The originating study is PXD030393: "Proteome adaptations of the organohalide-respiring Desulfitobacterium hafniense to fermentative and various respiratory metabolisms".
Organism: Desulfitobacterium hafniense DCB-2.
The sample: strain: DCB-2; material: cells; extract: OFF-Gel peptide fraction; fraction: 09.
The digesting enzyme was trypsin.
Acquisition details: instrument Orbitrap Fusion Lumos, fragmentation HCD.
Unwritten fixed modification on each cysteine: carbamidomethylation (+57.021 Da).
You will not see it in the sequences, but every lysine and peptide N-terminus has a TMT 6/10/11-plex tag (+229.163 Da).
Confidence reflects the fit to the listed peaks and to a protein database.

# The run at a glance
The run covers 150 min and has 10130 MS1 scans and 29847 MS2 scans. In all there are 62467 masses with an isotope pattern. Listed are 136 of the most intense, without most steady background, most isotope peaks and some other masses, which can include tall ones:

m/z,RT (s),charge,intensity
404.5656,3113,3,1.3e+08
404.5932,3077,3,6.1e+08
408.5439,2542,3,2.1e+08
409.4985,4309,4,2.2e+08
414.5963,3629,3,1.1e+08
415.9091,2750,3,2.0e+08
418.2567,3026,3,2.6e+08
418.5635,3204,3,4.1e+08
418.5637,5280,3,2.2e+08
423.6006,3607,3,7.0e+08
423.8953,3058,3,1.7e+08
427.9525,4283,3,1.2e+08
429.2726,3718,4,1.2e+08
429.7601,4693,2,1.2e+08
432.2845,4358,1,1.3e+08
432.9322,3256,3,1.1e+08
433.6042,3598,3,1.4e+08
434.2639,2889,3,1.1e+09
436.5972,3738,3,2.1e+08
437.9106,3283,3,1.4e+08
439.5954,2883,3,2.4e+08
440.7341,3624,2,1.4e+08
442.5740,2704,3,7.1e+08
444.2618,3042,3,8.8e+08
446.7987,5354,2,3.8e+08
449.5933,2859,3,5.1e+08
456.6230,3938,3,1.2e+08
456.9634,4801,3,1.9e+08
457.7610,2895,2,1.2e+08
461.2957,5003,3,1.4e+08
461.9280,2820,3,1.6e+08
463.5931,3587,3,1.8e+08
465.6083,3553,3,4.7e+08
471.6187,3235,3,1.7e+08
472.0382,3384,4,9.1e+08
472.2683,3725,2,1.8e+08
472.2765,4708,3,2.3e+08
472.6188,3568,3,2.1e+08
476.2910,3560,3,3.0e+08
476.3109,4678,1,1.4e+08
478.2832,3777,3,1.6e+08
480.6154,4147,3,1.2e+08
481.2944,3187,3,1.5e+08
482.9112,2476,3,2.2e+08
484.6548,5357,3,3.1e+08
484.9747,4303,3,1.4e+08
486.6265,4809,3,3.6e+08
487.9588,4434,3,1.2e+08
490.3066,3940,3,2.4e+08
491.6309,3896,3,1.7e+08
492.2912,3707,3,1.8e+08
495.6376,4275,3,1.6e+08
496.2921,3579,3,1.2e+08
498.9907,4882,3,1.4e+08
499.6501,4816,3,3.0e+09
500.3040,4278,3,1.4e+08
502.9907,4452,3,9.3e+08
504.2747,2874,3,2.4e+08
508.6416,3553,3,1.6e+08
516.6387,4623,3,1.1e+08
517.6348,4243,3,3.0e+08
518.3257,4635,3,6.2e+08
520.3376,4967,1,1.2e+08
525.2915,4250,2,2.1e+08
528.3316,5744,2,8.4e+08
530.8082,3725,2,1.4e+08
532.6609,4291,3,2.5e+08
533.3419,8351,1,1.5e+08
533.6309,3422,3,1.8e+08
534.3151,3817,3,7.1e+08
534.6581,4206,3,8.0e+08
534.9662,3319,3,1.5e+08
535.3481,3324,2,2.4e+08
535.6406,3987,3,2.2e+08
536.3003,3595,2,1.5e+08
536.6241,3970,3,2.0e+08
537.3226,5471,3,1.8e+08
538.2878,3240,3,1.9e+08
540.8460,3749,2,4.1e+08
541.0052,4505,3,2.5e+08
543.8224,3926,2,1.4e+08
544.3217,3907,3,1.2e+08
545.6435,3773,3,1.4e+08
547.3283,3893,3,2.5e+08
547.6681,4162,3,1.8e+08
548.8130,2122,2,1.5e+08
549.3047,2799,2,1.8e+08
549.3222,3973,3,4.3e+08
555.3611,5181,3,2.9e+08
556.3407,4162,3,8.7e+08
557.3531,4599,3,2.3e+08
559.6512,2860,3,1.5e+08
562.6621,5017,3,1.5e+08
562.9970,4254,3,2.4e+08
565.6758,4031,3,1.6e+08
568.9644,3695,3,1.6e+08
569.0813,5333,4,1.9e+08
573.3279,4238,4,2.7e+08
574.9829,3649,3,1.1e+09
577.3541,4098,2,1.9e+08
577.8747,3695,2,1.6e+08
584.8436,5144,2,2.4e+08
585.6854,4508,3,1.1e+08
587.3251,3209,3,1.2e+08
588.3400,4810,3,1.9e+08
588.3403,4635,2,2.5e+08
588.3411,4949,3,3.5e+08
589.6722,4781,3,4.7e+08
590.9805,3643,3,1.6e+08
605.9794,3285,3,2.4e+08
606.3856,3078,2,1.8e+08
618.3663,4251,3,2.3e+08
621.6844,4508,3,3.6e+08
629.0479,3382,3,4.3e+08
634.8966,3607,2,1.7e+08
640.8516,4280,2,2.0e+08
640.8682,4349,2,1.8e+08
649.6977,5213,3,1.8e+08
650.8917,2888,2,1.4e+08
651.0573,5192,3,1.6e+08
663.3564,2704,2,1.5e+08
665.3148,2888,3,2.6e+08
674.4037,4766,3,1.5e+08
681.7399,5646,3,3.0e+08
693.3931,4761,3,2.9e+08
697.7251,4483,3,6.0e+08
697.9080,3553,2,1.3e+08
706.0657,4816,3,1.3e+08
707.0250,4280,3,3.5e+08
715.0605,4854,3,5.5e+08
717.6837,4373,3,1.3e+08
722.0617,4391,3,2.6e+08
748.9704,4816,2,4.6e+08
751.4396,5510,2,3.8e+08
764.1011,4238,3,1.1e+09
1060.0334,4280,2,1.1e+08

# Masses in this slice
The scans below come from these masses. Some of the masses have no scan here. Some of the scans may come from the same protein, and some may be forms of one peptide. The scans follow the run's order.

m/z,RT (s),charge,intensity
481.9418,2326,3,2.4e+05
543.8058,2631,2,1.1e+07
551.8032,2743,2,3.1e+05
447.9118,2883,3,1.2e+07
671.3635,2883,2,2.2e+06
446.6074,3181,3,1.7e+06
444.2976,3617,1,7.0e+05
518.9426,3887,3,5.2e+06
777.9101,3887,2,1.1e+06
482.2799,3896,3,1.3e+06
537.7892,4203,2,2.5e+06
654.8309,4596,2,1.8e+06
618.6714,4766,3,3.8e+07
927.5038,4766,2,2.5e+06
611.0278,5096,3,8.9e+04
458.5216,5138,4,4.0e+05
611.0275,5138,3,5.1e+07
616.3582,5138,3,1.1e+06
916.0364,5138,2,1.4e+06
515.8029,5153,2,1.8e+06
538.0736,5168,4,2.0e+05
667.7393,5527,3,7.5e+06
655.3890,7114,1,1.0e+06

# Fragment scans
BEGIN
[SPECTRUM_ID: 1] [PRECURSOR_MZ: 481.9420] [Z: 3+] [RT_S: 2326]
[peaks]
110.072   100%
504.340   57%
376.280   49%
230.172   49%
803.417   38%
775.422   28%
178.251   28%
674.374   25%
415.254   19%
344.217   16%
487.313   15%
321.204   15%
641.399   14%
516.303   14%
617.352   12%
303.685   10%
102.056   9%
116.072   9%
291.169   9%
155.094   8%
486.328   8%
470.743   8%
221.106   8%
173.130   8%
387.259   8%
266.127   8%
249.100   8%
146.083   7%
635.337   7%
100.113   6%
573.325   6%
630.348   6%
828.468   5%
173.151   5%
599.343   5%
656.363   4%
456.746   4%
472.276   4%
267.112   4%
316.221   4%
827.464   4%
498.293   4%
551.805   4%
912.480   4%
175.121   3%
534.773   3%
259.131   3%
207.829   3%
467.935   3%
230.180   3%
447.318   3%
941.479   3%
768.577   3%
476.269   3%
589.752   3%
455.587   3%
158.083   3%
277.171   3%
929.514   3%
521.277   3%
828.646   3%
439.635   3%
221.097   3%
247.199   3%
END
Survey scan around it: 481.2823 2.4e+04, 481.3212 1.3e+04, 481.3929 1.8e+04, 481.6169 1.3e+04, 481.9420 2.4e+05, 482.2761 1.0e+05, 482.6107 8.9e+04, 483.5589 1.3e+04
Sequences that fit:
1. NATTGEHQK (firm)
Protein: Uncharacterized protein (Dhaf_0992, B8FYG5)
Assignments: 102.056 -> imm. E | 110.072 -> imm. H | 230.172 -> intact tag | 249.100 -> int. EH-H2O | 266.127 -> int. HQ | 267.112 -> int. EH | 316.221 -> a1 | 321.204 -> y3^2 | 344.217 -> b1 | 376.280 -> y1 | 387.259 -> a2 | 415.254 -> b2 | 470.743 -> b7^2 | 476.269 -> prec-NH3^3 | 486.328 -> y2-H2O | 487.313 -> y2-NH3 | 498.293 -> b3-H2O | 504.340 -> y2 | 516.303 -> b3 | 534.773 -> b8^2 | 599.343 -> b4-H2O | 617.352 -> b4 | 641.399 -> y3 | 656.363 -> b5-H2O | 674.374 -> b5 | 775.422 -> a6 | 803.417 -> b6 | 827.464 -> y5

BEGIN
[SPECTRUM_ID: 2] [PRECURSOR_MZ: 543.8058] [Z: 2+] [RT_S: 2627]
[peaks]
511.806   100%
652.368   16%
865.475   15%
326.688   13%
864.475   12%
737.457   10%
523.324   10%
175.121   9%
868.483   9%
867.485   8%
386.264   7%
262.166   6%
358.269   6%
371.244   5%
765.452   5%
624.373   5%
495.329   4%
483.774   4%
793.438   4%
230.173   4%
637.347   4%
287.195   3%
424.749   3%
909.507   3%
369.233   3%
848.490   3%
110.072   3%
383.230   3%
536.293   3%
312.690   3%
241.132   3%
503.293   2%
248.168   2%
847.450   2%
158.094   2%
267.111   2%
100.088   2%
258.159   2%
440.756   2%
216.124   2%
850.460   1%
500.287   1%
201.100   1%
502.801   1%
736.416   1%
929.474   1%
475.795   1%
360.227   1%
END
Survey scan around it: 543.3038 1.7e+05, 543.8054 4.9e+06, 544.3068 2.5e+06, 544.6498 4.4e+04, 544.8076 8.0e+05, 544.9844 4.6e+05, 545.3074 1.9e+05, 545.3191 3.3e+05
Sequences that fit:
1. GVHEIM[+15.9949]R (firm)
Protein: Uncharacterized protein (Dhaf_0992, B8FYG5)
Assignments: 110.072 -> imm. H | 158.094 -> y1-NH3 | 175.121 -> y1 | 230.173 -> intact tag | 258.159 -> y2-CH4SO | 287.195 -> b1 | 326.688 -> b4^2 | 358.269 -> a2 | 371.244 -> y3-CH4SO | 383.230 -> b5^2 | 386.264 -> b2 | 495.329 -> a3 | 500.287 -> y4-CH4SO | 511.806 -> prec-CH4SO^2 | 523.324 -> b3 | 624.373 -> a4 | 637.347 -> y5-CH4SO | 652.368 -> b4 | 736.416 -> y6-CH4SO | 737.457 -> a5 | 765.452 -> b5 | 848.490 -> b6-CH4SO

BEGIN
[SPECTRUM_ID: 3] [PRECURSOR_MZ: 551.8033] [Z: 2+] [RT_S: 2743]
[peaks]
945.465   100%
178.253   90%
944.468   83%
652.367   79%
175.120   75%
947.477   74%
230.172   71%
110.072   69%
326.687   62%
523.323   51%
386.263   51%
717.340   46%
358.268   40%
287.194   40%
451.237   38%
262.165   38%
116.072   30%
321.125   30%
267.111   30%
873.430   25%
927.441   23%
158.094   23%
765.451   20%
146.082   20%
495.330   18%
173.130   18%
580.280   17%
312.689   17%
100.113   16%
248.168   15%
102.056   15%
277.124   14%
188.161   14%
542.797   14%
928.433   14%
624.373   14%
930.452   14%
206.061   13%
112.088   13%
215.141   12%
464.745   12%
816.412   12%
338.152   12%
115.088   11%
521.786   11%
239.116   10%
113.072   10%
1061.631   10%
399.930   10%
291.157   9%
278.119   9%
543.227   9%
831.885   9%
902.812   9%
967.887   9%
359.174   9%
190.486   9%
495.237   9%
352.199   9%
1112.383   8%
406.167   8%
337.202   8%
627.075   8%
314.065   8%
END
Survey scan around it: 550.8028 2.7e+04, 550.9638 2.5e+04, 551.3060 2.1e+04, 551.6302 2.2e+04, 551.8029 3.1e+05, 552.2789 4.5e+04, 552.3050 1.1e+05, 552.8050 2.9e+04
Relative to scan 2, the neutral mass is about 16.00 Da heavier. Shared peaks include that scan's b1, b2, b3, b4, b4^2, b5 and y1.
Sequences that fit:
1. GVHEIM[+31.9898]R (good)
Protein: Uncharacterized protein (Dhaf_0992, B8FYG5)
Assignments: 102.056 -> imm. E | 110.072 -> imm. H | 112.088 -> imm. R-NH3 | 158.094 -> y1-NH3 | 175.120 -> y1 | 230.172 -> intact tag | 239.116 -> int. HE-CO | 267.111 -> int. HE | 277.124 -> int. IM[+31.9898] | 287.194 -> b1 | 321.125 -> y2-NH3 | 326.687 -> b4^2 | 338.152 -> y2 | 358.268 -> a2 | 359.174 -> y5^2 | 386.263 -> b2 | 406.167 -> int. EIM[+31.9898] | 451.237 -> y3 | 464.745 -> b6^2 | 495.330 -> a3 | 523.323 -> b3 | 542.797 -> prec-H2O^2 | 543.227 -> int. HEIM[+31.9898] | 580.280 -> y4 | 624.373 -> a4 | 652.367 -> b4 | 717.340 -> y5 | 765.451 -> b5 | 816.412 -> y6

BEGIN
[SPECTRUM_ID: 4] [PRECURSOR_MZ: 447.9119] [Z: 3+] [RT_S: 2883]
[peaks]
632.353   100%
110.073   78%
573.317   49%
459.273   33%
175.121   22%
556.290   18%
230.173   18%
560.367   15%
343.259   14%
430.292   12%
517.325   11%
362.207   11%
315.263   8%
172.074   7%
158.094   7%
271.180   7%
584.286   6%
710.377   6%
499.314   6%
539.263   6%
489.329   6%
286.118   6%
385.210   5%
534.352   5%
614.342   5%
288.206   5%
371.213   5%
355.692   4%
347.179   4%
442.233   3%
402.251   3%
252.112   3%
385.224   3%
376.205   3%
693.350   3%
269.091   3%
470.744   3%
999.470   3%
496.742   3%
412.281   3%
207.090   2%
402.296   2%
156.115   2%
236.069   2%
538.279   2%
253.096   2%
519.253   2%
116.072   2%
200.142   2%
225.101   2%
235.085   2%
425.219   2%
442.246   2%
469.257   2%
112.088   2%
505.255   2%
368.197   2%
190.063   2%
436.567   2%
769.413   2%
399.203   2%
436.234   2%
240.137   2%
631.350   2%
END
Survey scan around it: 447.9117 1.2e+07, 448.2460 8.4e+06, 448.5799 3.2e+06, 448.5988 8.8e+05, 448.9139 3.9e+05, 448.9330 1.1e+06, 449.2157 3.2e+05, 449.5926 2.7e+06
Sequences that fit:
1. LSSDHNGNLR (firm)
Protein: L-fucose isomerase_2 domain protein (Dhaf_2628, B8FVE5)
Assignments: 110.073 -> imm. H | 112.088 -> imm. R-NH3 | 158.094 -> y1-NH3 | 172.074 -> int. NG | 175.121 -> y1 | 225.101 -> int. DH-CO | 230.173 -> intact tag | 252.112 -> int. HN | 253.096 -> int. DH | 271.180 -> y2-NH3 | 286.118 -> int. NGN | 288.206 -> y2 | 315.263 -> a1 | 343.259 -> b1 | 347.179 -> y6-NH3^2 | 355.692 -> y6^2 | 376.205 -> b5-H2O^2 | 385.210 -> b5^2 | 385.224 -> y3-NH3 | 399.203 -> int. NGNL | 402.251 -> y3 | 402.296 -> a2 | 412.281 -> b2-H2O | 430.292 -> b2 | 442.233 -> b6^2 | 442.246 -> y4-NH3 | 459.273 -> y4 | 470.744 -> b7^2 | 489.329 -> a3 | 499.314 -> b3-H2O | 517.325 -> b3 | 519.253 -> b8-NH3^2 | 556.290 -> y5-NH3 | 573.317 -> y5 | 614.342 -> b4-H2O | 632.353 -> b4 | 693.350 -> y6-NH3 | 710.377 -> y6 | 769.413 -> b5 | 999.470 -> y9

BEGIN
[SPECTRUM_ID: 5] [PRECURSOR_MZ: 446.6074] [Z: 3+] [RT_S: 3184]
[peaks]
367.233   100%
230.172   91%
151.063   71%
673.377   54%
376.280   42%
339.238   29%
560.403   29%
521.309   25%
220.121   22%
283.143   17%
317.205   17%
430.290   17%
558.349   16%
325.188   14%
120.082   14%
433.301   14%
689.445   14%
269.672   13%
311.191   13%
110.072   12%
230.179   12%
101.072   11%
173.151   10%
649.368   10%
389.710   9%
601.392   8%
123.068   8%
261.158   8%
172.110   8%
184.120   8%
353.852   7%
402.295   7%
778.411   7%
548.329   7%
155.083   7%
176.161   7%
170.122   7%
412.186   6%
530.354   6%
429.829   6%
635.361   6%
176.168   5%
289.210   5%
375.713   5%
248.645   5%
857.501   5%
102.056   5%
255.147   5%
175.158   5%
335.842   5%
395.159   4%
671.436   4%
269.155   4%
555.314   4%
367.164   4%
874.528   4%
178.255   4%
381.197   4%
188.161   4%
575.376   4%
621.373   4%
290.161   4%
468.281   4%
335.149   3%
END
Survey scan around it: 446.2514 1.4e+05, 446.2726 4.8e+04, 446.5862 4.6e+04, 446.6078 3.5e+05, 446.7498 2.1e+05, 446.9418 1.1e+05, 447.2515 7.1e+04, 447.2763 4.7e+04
Sequences that fit:
1. HPGQELAK (firm)
Protein: ABC transporter related (Dhaf_0043, B8FY07)
Assignments: 101.072 -> imm. Q | 102.056 -> imm. E | 110.072 -> imm. H | 184.120 -> b1^2 | 230.172 -> intact tag | 261.158 -> b3^2 | 283.143 -> int. PGQ | 325.188 -> b4^2 | 339.238 -> a1 | 367.233 -> b1 | 376.280 -> y1 | 381.197 -> b5-NH3^2 | 389.710 -> b5^2 | 412.186 -> int. PGQE | 430.290 -> y2-NH3 | 521.309 -> b3 | 560.403 -> y3 | 621.373 -> a4 | 649.368 -> b4 | 671.436 -> y4-H2O | 689.445 -> y4 | 778.411 -> b5 | 857.501 -> y6-NH3 | 874.528 -> y6

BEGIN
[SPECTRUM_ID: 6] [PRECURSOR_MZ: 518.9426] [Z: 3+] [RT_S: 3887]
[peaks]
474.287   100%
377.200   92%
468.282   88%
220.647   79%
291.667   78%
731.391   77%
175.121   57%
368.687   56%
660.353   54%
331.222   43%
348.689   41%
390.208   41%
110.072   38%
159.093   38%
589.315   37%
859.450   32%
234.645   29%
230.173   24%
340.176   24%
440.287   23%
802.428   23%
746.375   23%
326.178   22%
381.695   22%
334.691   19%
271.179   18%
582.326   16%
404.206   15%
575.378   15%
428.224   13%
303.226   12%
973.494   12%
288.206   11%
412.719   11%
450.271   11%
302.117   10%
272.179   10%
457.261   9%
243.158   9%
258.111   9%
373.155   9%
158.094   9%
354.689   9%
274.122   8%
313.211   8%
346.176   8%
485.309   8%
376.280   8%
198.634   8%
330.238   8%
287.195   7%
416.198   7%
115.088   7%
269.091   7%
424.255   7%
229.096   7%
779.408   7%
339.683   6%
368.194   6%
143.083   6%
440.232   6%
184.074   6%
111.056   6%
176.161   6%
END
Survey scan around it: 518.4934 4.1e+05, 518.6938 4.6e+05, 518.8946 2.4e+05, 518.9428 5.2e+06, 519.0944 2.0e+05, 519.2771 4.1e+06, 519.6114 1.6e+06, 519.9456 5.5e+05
Sequences that fit:
1. THNNGAAADWLR (firm)
Protein: Urocanate reductase (Dhaf_3960, B8FSI5)
Assignments: 110.072 -> imm. H | 115.088 -> int. AA-CO | 143.083 -> int. AA | 158.094 -> y1-NH3 | 159.093 -> imm. W | 175.121 -> y1 | 229.096 -> int. NN | 230.173 -> intact tag | 234.645 -> b2^2 | 258.111 -> int. AAD | 271.179 -> y2-NH3 | 274.122 -> int. DW-CO | 288.206 -> y2 | 291.667 -> b3^2 | 302.117 -> int. DW | 303.226 -> a1 | 331.222 -> b1 | 339.683 -> b4-H2O^2 | 340.176 -> b4-NH3^2 | 348.689 -> b4^2 | 368.194 -> b5-H2O^2 | 368.687 -> b5-NH3^2 | 373.155 -> int. ADW | 377.200 -> b5^2 | 404.206 -> b6-NH3^2 | 412.719 -> b6^2 | 440.287 -> a2 | 450.271 -> b2-H2O | 457.261 -> y3-NH3 | 468.282 -> b2 | 474.287 -> y3 | 582.326 -> b3 | 589.315 -> y4 | 660.353 -> y5 | 731.391 -> y6 | 802.428 -> y7 | 859.450 -> y8 | 973.494 -> y9

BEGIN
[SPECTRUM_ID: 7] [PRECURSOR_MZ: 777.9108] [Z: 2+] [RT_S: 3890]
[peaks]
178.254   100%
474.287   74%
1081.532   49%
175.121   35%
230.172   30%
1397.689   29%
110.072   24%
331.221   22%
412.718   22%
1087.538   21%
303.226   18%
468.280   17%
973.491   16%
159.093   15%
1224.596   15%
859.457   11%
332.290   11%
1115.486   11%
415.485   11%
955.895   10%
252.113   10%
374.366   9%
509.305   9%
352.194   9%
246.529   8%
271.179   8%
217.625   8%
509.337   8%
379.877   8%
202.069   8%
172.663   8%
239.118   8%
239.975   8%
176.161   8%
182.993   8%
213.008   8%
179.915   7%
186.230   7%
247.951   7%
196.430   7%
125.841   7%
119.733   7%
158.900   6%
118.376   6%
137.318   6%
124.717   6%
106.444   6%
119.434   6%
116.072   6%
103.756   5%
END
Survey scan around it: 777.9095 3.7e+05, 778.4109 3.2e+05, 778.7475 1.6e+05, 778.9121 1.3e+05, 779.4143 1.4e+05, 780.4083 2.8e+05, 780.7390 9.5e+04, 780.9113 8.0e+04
Same neutral mass as scan 6, at another charge and at about the same time. The peaks in common include that scan's b1, b2, b6^2, y1, y3, y8 and y9.
Sequences that fit:
1. THNNGAAADWLR (firm)
Protein: Urocanate reductase (Dhaf_3960, B8FSI5)
Assignments: 110.072 -> imm. H | 159.093 -> imm. W | 175.121 -> y1 | 230.172 -> intact tag | 252.113 -> int. HN | 271.179 -> y2-NH3 | 303.226 -> a1 | 331.221 -> b1 | 412.718 -> b6^2 | 468.280 -> b2 | 474.287 -> y3 | 859.457 -> y8 | 973.491 -> y9 | 1081.532 -> b9 | 1087.538 -> y10 | 1224.596 -> y11

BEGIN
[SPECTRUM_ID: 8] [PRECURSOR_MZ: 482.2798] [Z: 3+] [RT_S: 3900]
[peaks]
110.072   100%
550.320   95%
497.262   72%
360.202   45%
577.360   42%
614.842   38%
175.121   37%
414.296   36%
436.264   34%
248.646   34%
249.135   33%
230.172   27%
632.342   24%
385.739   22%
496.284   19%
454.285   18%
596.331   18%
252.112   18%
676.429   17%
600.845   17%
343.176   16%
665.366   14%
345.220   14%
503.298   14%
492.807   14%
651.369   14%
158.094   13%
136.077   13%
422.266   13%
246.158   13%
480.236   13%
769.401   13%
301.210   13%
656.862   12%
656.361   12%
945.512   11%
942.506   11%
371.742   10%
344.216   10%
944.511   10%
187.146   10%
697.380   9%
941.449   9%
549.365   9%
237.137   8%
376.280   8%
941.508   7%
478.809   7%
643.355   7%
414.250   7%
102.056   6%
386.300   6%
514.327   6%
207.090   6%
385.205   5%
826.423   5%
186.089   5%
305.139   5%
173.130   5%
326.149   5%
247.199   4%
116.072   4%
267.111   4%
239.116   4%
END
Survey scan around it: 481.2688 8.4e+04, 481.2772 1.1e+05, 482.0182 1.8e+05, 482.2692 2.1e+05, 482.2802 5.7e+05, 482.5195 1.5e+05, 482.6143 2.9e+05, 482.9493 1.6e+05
Sequences that fit:
1. ALYVHENTLR (firm)
Protein: Transcriptional regulator, CdaR (Dhaf_1626, B8FPE7)
Assignments: 102.056 -> imm. E | 110.072 -> imm. H | 136.077 -> imm. Y | 158.094 -> y1-NH3 | 175.121 -> y1 | 230.172 -> intact tag | 301.210 -> b1 | 385.205 -> y6^2 | 386.300 -> a2 | 414.296 -> b2 | 503.298 -> y4 | 549.365 -> a3 | 577.360 -> b3 | 632.342 -> y5 | 676.429 -> b4 | 769.401 -> y6

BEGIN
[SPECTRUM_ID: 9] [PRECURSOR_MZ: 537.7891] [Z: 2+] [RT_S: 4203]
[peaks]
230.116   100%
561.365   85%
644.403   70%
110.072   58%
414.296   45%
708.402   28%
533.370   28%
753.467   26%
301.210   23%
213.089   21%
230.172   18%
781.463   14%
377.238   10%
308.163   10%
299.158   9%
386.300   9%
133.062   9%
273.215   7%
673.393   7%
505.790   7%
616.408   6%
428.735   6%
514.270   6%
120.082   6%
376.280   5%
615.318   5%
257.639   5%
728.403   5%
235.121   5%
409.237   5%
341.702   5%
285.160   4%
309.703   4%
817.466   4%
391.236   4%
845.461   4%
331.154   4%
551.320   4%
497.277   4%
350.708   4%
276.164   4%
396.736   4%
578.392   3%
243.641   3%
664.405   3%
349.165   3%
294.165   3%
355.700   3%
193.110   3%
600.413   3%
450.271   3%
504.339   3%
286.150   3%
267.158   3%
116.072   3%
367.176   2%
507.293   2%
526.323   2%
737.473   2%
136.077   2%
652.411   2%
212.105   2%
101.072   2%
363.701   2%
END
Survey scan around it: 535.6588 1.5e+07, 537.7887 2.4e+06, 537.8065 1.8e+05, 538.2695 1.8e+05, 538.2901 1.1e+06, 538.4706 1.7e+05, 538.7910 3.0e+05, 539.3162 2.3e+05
Sequences that fit:
1. ALFM[+15.9949]HPN (firm)
Protein: Transcriptional regulator, CdaR (Dhaf_2331, B8FTC8)
Assignments: 110.072 -> imm. H | 120.082 -> imm. F | 133.062 -> y1 | 212.105 -> y2-H2O | 213.089 -> y2-NH3 | 230.116 -> y2 | 230.172 -> intact tag | 235.121 -> int. HP | 273.215 -> a1 | 301.210 -> b1 | 349.165 -> y3-H2O | 367.176 -> y3 | 386.300 -> a2 | 414.296 -> b2 | 505.790 -> prec-CH4SO^2 | 533.370 -> a3 | 561.365 -> b3 | 644.403 -> b4-CH4SO | 708.402 -> b4 | 781.463 -> b5-CH4SO | 817.466 -> a5 | 845.461 -> b5

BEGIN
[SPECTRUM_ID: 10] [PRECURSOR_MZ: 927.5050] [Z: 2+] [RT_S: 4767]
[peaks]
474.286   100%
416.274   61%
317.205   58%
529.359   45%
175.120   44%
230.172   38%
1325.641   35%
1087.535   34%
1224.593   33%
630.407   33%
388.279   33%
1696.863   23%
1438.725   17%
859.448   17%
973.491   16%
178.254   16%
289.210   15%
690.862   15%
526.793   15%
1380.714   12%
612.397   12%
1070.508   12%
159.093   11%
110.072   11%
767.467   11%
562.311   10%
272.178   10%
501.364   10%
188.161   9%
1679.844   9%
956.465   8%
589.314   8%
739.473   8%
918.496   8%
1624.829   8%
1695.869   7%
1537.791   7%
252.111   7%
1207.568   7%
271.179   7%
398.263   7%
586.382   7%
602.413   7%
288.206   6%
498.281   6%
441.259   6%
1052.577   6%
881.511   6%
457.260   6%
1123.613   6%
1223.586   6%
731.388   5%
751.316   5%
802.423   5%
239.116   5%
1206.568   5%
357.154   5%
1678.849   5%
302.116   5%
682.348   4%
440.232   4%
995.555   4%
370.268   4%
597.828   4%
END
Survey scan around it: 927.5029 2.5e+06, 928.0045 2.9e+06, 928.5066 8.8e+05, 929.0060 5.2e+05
Relative to scan 7, the neutral mass is about 299.19 Da heavier. Shared peaks include scan 7's y1, y3, y8, y9, y10 and y11. Moved by the same mass, divided by the ion's charge: that scan's b1 to 630.407 (b4 here), b2 to 767.467 (b5 here), b6^2 to 562.311 (b9^2 here), b9 to 1380.714 (b12 here).
Sequences that fit:
1. SVLTHNNGAAADWLR (firm)
Protein: Urocanate reductase (Dhaf_3960, B8FSI5)
Assignments: 110.072 -> imm. H | 159.093 -> imm. W | 175.120 -> y1 | 230.172 -> intact tag | 239.116 -> int. TH | 252.111 -> int. HN | 271.179 -> y2-NH3 | 288.206 -> y2 | 289.210 -> a1 | 302.116 -> int. DW | 317.205 -> b1 | 357.154 -> int. NNGA | 388.279 -> a2 | 398.263 -> b2-H2O | 416.274 -> b2 | 457.260 -> y3-NH3 | 474.286 -> y3 | 498.281 -> b7^2 | 501.364 -> a3 | 526.793 -> b8^2 | 529.359 -> b3 | 562.311 -> b9^2 | 589.314 -> y4 | 597.828 -> b10^2 | 602.413 -> a4 | 612.397 -> b4-H2O | 630.407 -> b4 | 682.348 -> b12-NH3^2 | 690.862 -> b12^2 | 731.388 -> y6 | 739.473 -> a5 | 767.467 -> b5 | 802.423 -> y7 | 859.448 -> y8 | 881.511 -> b6 | 918.496 -> prec-H2O^2 | 956.465 -> y9-NH3 | 973.491 -> y9 | 995.555 -> b7 | 1052.577 -> b8 | 1070.508 -> y10-NH3 | 1087.535 -> y10 | 1123.613 -> b9 | 1207.568 -> y11-NH3 | 1224.593 -> y11 | 1325.641 -> y12 | 1380.714 -> b12 | 1438.725 -> y13 | 1537.791 -> y14

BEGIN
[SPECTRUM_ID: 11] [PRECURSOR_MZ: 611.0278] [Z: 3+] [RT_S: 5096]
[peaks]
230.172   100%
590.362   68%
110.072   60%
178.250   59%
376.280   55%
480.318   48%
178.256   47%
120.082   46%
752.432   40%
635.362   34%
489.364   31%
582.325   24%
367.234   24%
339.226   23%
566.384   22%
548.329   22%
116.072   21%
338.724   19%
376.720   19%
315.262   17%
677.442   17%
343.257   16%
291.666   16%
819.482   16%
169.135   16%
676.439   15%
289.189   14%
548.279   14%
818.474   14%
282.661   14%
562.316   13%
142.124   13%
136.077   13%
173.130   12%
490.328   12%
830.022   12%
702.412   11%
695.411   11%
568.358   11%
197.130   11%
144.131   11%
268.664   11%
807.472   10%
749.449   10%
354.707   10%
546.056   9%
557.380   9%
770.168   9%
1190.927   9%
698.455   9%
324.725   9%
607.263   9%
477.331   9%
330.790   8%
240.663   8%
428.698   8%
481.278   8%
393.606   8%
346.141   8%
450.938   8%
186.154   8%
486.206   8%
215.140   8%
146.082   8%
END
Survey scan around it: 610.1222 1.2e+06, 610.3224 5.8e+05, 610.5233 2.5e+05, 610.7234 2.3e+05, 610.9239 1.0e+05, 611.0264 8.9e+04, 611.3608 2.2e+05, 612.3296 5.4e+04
Sequences that fit:
1. HNTIGLFGGTDIK (firm)
Protein: Uncharacterized protein (Dhaf_0992, B8FYG5)
Assignments: 110.072 -> imm. H | 120.082 -> imm. F | 230.172 -> intact tag | 282.661 -> b3-H2O^2 | 291.666 -> b3^2 | 367.234 -> b1 | 376.280 -> y1 | 376.720 -> b5^2 | 450.938 -> y11^3 | 481.278 -> b2 | 489.364 -> y2 | 582.325 -> b3 | 695.411 -> b4 | 752.432 -> b5 | 819.482 -> y6

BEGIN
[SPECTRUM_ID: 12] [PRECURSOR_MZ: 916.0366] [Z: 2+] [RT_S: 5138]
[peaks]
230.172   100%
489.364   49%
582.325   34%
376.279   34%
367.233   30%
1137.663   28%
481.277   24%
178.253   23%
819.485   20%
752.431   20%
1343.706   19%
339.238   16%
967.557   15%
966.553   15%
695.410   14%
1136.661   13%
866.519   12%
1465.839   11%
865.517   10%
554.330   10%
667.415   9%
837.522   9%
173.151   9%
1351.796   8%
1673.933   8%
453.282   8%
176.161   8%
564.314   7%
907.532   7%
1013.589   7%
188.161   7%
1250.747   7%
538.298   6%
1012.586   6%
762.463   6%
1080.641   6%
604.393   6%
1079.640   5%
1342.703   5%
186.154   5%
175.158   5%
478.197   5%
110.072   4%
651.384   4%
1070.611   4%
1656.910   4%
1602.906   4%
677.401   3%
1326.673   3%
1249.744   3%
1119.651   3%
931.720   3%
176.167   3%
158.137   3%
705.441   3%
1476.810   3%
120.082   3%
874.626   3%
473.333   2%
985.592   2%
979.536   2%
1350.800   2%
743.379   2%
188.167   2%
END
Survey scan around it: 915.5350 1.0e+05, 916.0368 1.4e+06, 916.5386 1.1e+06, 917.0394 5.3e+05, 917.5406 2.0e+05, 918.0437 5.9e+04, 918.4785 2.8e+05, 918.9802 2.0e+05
The same neutral mass as scan 11, at another charge. Recurring here: scan 11's b1, b2, b3, b4, b5, y1, y2 and y6.
Sequences that fit:
1. HNTIGLFGGTDIK (firm)
Protein: Uncharacterized protein (Dhaf_0992, B8FYG5)
Assignments: 110.072 -> imm. H | 120.082 -> imm. F | 230.172 -> intact tag | 339.238 -> a1 | 367.233 -> b1 | 376.279 -> y1 | 453.282 -> a2 | 481.277 -> b2 | 489.364 -> y2 | 554.330 -> a3 | 564.314 -> b3-H2O | 582.325 -> b3 | 604.393 -> y3 | 667.415 -> a4 | 677.401 -> b4-H2O | 695.410 -> b4 | 705.441 -> y4 | 752.431 -> b5 | 762.463 -> y5 | 819.485 -> y6 | 837.522 -> a6 | 865.517 -> b6 | 966.553 -> y7 | 967.557 -> y7 13C | 1012.586 -> b7 | 1013.589 -> b7 13C | 1079.640 -> y8 | 1080.641 -> y8 13C | 1136.661 -> y9 | 1249.744 -> y10 | 1342.703 -> b11 | 1350.800 -> y11

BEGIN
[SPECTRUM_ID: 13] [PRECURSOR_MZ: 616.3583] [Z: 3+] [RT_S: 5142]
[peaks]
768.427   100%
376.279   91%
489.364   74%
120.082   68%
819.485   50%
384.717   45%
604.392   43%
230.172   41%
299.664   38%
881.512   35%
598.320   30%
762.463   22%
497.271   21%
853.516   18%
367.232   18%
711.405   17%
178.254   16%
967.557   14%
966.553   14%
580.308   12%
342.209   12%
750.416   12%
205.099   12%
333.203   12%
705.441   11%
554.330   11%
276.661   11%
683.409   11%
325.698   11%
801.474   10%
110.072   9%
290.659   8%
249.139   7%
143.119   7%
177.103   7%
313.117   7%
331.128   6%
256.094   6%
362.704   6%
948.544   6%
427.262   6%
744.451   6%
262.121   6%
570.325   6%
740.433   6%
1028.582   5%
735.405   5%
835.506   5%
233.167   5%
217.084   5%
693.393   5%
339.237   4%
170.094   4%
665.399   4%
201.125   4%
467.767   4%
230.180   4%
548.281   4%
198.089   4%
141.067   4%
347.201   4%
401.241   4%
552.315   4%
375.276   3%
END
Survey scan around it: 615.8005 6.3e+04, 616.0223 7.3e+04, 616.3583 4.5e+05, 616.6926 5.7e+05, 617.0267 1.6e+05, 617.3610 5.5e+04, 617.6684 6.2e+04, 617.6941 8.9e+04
Sequences that fit:
1. H[+15.9949]NTIGLFGGTDIK (speculative)
Protein: Uncharacterized protein (Dhaf_0992, B8FYG5), if the peptide is right
Assignments: 110.072 -> imm. H | 120.082 -> imm. F | 177.103 -> int. FG-CO | 205.099 -> int. FG | 217.084 -> int. TD | 230.172 -> intact tag | 249.139 -> b2^2 | 262.121 -> int. FGG | 290.659 -> b3-H2O^2 | 299.664 -> b3^2 | 331.128 -> int. GGTD | 347.201 -> b4-H2O^2 | 376.279 -> y1 | 384.717 -> b5^2 | 401.241 -> y6-H2O^2 | 489.364 -> y2 | 497.271 -> b2 | 570.325 -> a3 | 580.308 -> b3-H2O | 598.320 -> b3 | 604.392 -> y3 | 683.409 -> a4 | 693.393 -> b4-H2O | 705.441 -> y4 | 711.405 -> b4 | 740.433 -> a5 | 744.451 -> y5-H2O | 750.416 -> b5-H2O | 762.463 -> y5 | 768.427 -> b5 | 801.474 -> y6-H2O | 819.485 -> y6 | 853.516 -> a6 | 881.512 -> b6 | 948.544 -> y7-H2O | 966.553 -> y7 | 967.557 -> y7 13C | 1028.582 -> b7

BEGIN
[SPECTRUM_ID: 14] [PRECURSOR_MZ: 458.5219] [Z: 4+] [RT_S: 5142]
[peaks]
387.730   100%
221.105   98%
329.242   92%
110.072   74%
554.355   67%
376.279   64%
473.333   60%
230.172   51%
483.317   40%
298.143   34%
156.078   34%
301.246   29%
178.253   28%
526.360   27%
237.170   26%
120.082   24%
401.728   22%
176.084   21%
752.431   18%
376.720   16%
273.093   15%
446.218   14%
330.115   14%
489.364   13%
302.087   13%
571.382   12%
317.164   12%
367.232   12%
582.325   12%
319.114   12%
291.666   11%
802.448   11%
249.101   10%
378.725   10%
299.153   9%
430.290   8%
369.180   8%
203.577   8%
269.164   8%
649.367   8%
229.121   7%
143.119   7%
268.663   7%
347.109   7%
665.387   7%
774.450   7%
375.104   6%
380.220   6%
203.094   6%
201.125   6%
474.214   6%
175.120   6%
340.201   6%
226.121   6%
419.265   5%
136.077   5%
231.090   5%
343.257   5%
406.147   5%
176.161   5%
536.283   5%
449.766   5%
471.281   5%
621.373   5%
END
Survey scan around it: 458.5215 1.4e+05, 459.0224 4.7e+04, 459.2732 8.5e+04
Same neutral mass as scan 12, at another charge and at about the same time. The peaks in common include scan 12's b1, b3, b5, y1 and y2.
Sequences that fit:
1. HNTIGLFGGTDIK (good)
Protein: Uncharacterized protein (Dhaf_0992, B8FYG5)
Assignments: 110.072 -> imm. H | 120.082 -> imm. F | 230.172 -> intact tag | 291.666 -> b3^2 | 367.232 -> b1 | 376.279 -> y1 | 376.720 -> b5^2 | 401.728 -> y6-NH3^2 | 489.364 -> y2 | 582.325 -> b3 | 752.431 -> b5

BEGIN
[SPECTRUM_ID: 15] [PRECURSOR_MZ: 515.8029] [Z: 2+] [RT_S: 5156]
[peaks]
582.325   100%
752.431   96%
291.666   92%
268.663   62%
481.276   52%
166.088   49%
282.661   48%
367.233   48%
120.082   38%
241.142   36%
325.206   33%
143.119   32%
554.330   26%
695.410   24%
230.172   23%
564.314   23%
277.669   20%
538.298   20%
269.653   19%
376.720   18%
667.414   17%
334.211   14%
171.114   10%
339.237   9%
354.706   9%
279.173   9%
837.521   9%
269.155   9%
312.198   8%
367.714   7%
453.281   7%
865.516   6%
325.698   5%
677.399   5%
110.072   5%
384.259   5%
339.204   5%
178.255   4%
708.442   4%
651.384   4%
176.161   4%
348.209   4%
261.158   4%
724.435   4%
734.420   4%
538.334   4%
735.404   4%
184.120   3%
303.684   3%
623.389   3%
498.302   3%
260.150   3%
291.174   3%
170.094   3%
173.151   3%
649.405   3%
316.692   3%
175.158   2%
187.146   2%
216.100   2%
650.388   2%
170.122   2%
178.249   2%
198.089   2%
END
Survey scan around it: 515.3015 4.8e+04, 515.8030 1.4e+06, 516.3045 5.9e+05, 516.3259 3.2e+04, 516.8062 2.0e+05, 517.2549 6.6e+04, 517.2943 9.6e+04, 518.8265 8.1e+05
Against scan 14, this peptide measures about 800.47 Da lighter. Recurring here: scan 14's b1, b3, b5 and b5^2.
Sequences that fit:
1. HNTIGLF (firm)
Protein: Uncharacterized protein (Dhaf_0992, B8FYG5)
Assignments: 110.072 -> imm. H | 120.082 -> imm. F | 143.119 -> int. IG-CO | 166.088 -> y1 | 171.114 -> int. IG | 198.089 -> int. NT-H2O | 216.100 -> int. NT | 230.172 -> intact tag | 279.173 -> y2 | 339.204 -> b4-H2O^2 | 339.237 -> a1 | 348.209 -> b4^2 | 367.233 -> b1 | 367.714 -> b5-H2O^2 | 376.720 -> b5^2 | 453.281 -> a2 | 481.276 -> b2 | 554.330 -> a3 | 564.314 -> b3-H2O | 582.325 -> b3 | 667.414 -> a4 | 677.399 -> b4-H2O | 695.410 -> b4 | 724.435 -> a5 | 734.420 -> b5-H2O | 735.404 -> b5-NH3 | 752.431 -> b5 | 837.521 -> a6 | 865.516 -> b6

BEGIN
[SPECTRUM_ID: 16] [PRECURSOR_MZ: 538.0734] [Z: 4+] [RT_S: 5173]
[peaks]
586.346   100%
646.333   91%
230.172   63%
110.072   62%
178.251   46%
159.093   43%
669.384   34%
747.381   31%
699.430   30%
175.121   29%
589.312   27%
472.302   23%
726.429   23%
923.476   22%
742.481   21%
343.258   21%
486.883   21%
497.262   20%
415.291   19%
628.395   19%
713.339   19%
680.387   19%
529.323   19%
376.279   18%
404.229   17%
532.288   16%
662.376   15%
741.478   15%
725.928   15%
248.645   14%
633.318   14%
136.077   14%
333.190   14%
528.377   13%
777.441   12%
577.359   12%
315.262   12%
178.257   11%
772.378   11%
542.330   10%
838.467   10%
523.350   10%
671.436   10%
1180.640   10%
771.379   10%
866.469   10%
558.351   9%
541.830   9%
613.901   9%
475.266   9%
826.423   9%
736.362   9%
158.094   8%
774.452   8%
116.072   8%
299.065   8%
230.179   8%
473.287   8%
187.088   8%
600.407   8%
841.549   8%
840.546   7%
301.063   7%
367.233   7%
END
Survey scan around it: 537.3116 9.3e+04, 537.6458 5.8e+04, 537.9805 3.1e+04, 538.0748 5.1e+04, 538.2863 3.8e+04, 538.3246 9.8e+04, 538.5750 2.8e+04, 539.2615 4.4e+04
Sequences that fit:
1. IENILGKPLTDNHAR (firm)
Protein: Transcriptional regulator, CdaR (Dhaf_2331, B8FTC8)
Assignments: 110.072 -> imm. H | 158.094 -> y1-NH3 | 175.121 -> y1 | 230.172 -> intact tag | 315.262 -> a1 | 343.258 -> b1 | 472.302 -> b2 | 497.262 -> y4 | 528.377 -> int. LGK | 558.351 -> a3 | 586.346 -> b3 | 613.901 -> b7^2 | 669.384 -> y10^2 | 671.436 -> a4 | 699.430 -> b4 | 713.339 -> y6 | 725.928 -> y11^2 | 726.429 -> y11^2 13C | 826.423 -> y7 | 923.476 -> y8
Probable co-eluting peptide: DALVLVHCAVGAR/3 at m/z 537.31, with 473.287 -> y5 | 529.323 -> b3 | 628.395 -> b4 | 633.318 -> y6 | 741.478 -> b5 | 840.546 -> b6

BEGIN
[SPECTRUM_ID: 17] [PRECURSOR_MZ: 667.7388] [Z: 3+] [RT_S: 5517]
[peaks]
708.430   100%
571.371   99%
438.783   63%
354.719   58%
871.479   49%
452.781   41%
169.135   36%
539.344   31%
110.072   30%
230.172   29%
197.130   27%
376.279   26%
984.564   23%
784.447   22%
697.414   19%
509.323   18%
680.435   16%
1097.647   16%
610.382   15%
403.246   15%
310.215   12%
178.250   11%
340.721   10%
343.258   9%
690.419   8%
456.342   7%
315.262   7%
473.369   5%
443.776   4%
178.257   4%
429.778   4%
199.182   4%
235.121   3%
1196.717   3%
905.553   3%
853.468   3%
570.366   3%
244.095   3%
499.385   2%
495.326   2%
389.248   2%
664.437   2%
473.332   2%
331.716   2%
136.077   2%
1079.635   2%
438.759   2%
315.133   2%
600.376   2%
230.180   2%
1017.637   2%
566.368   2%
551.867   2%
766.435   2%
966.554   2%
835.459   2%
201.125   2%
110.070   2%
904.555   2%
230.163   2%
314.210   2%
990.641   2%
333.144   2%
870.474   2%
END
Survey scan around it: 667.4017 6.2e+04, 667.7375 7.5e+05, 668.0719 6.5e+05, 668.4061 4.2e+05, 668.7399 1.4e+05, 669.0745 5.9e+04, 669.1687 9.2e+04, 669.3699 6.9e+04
Sequences that fit:
1. ILDHPVLISSSAYK (firm)
Protein: Transcriptional regulator, CdaR (Dhaf_2331, B8FTC8)
Assignments: 110.072 -> imm. H | 136.077 -> imm. Y | 169.135 -> int. PV-CO | 197.130 -> int. PV | 201.125 -> int. IS | 230.172 -> intact tag | 235.121 -> int. HP | 310.215 -> int. PVL | 314.210 -> int. LIS | 315.262 -> a1 | 333.144 -> int. SSSA | 343.258 -> b1 | 354.719 -> b4^2 | 376.279 -> y1 | 403.246 -> b5^2 | 443.776 -> b6-H2O^2 | 452.781 -> b6^2 | 456.342 -> b2 | 509.323 -> b7^2 | 539.344 -> y2 | 571.371 -> b3 | 600.376 -> b9-H2O^2 | 610.382 -> y3 | 680.435 -> a4 | 690.419 -> b4-H2O | 697.414 -> y4 | 708.430 -> b4 | 766.435 -> y5-H2O | 784.447 -> y5 | 853.468 -> y6-H2O | 871.479 -> y6 | 904.555 -> b6 | 966.554 -> y7-H2O | 984.564 -> y7 | 1017.637 -> b7 | 1079.635 -> y8-H2O | 1097.647 -> y8 | 1196.717 -> y9

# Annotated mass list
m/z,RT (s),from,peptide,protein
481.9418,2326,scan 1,NATTGEHQK,Uncharacterized protein (B8FYG5)
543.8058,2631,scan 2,GVHEIM[+15.9949]R,Uncharacterized protein (B8FYG5)
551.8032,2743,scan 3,GVHEIM[+31.9898]R,Uncharacterized protein (B8FYG5)
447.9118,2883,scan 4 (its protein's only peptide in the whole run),LSSDHNGNLR,L-fucose isomerase_2 domain protein (B8FVE5) (rests on one peptide)
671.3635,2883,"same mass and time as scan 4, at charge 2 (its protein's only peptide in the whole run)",LSSDHNGNLR,L-fucose isomerase_2 domain protein (B8FVE5) (rests on one peptide)
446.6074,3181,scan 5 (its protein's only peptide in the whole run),HPGQELAK,ABC transporter related (B8FY07) (rests on one peptide)
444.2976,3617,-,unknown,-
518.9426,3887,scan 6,THNNGAAADWLR,Urocanate reductase (B8FSI5)
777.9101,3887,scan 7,THNNGAAADWLR,Urocanate reductase (B8FSI5)
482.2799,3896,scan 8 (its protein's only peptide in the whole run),ALYVHENTLR,"Transcriptional regulator, CdaR (B8FPE7) (rests on one peptide)"
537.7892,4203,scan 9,ALFM[+15.9949]HPN,"Transcriptional regulator, CdaR (B8FTC8)"
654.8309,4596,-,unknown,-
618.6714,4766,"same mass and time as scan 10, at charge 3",SVLTHNNGAAADWLR,Urocanate reductase (B8FSI5)
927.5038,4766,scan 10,SVLTHNNGAAADWLR,Urocanate reductase (B8FSI5)
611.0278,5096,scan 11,HNTIGLFGGTDIK,Uncharacterized protein (B8FYG5)
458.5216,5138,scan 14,HNTIGLFGGTDIK,Uncharacterized protein (B8FYG5)
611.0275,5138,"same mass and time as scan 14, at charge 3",HNTIGLFGGTDIK,Uncharacterized protein (B8FYG5)
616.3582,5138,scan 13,H[+15.9949]NTIGLFGGTDIK (only a guess),"Uncharacterized protein (B8FYG5), if the peptide is right"
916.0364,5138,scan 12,HNTIGLFGGTDIK,Uncharacterized protein (B8FYG5)
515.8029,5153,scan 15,HNTIGLF,Uncharacterized protein (B8FYG5)
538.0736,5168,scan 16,IENILGKPLTDNHAR,"Transcriptional regulator, CdaR (B8FTC8)"
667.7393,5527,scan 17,ILDHPVLISSSAYK,"Transcriptional regulator, CdaR (B8FTC8)"
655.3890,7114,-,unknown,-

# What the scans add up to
- Scans 1, 2, 3, 11, 12, 14 and 15: 4 peptides of Uncharacterized protein (Dhaf_0992, B8FYG5). These scans cover residues 253-265, 271-279 and 525-531 of its 533 residues. Scan 13 may belong here too.
- Scans 6, 7 and 10: 2 peptides of Urocanate reductase (Dhaf_3960, B8FSI5). These scans cover residues 229-243 of its 577 residues.
- Scans 9, 16 and 17: 3 peptides of Transcriptional regulator, CdaR (Dhaf_2331, B8FTC8). These scans cover residues 30-43, 357-363 and 372-386 of its 406 residues.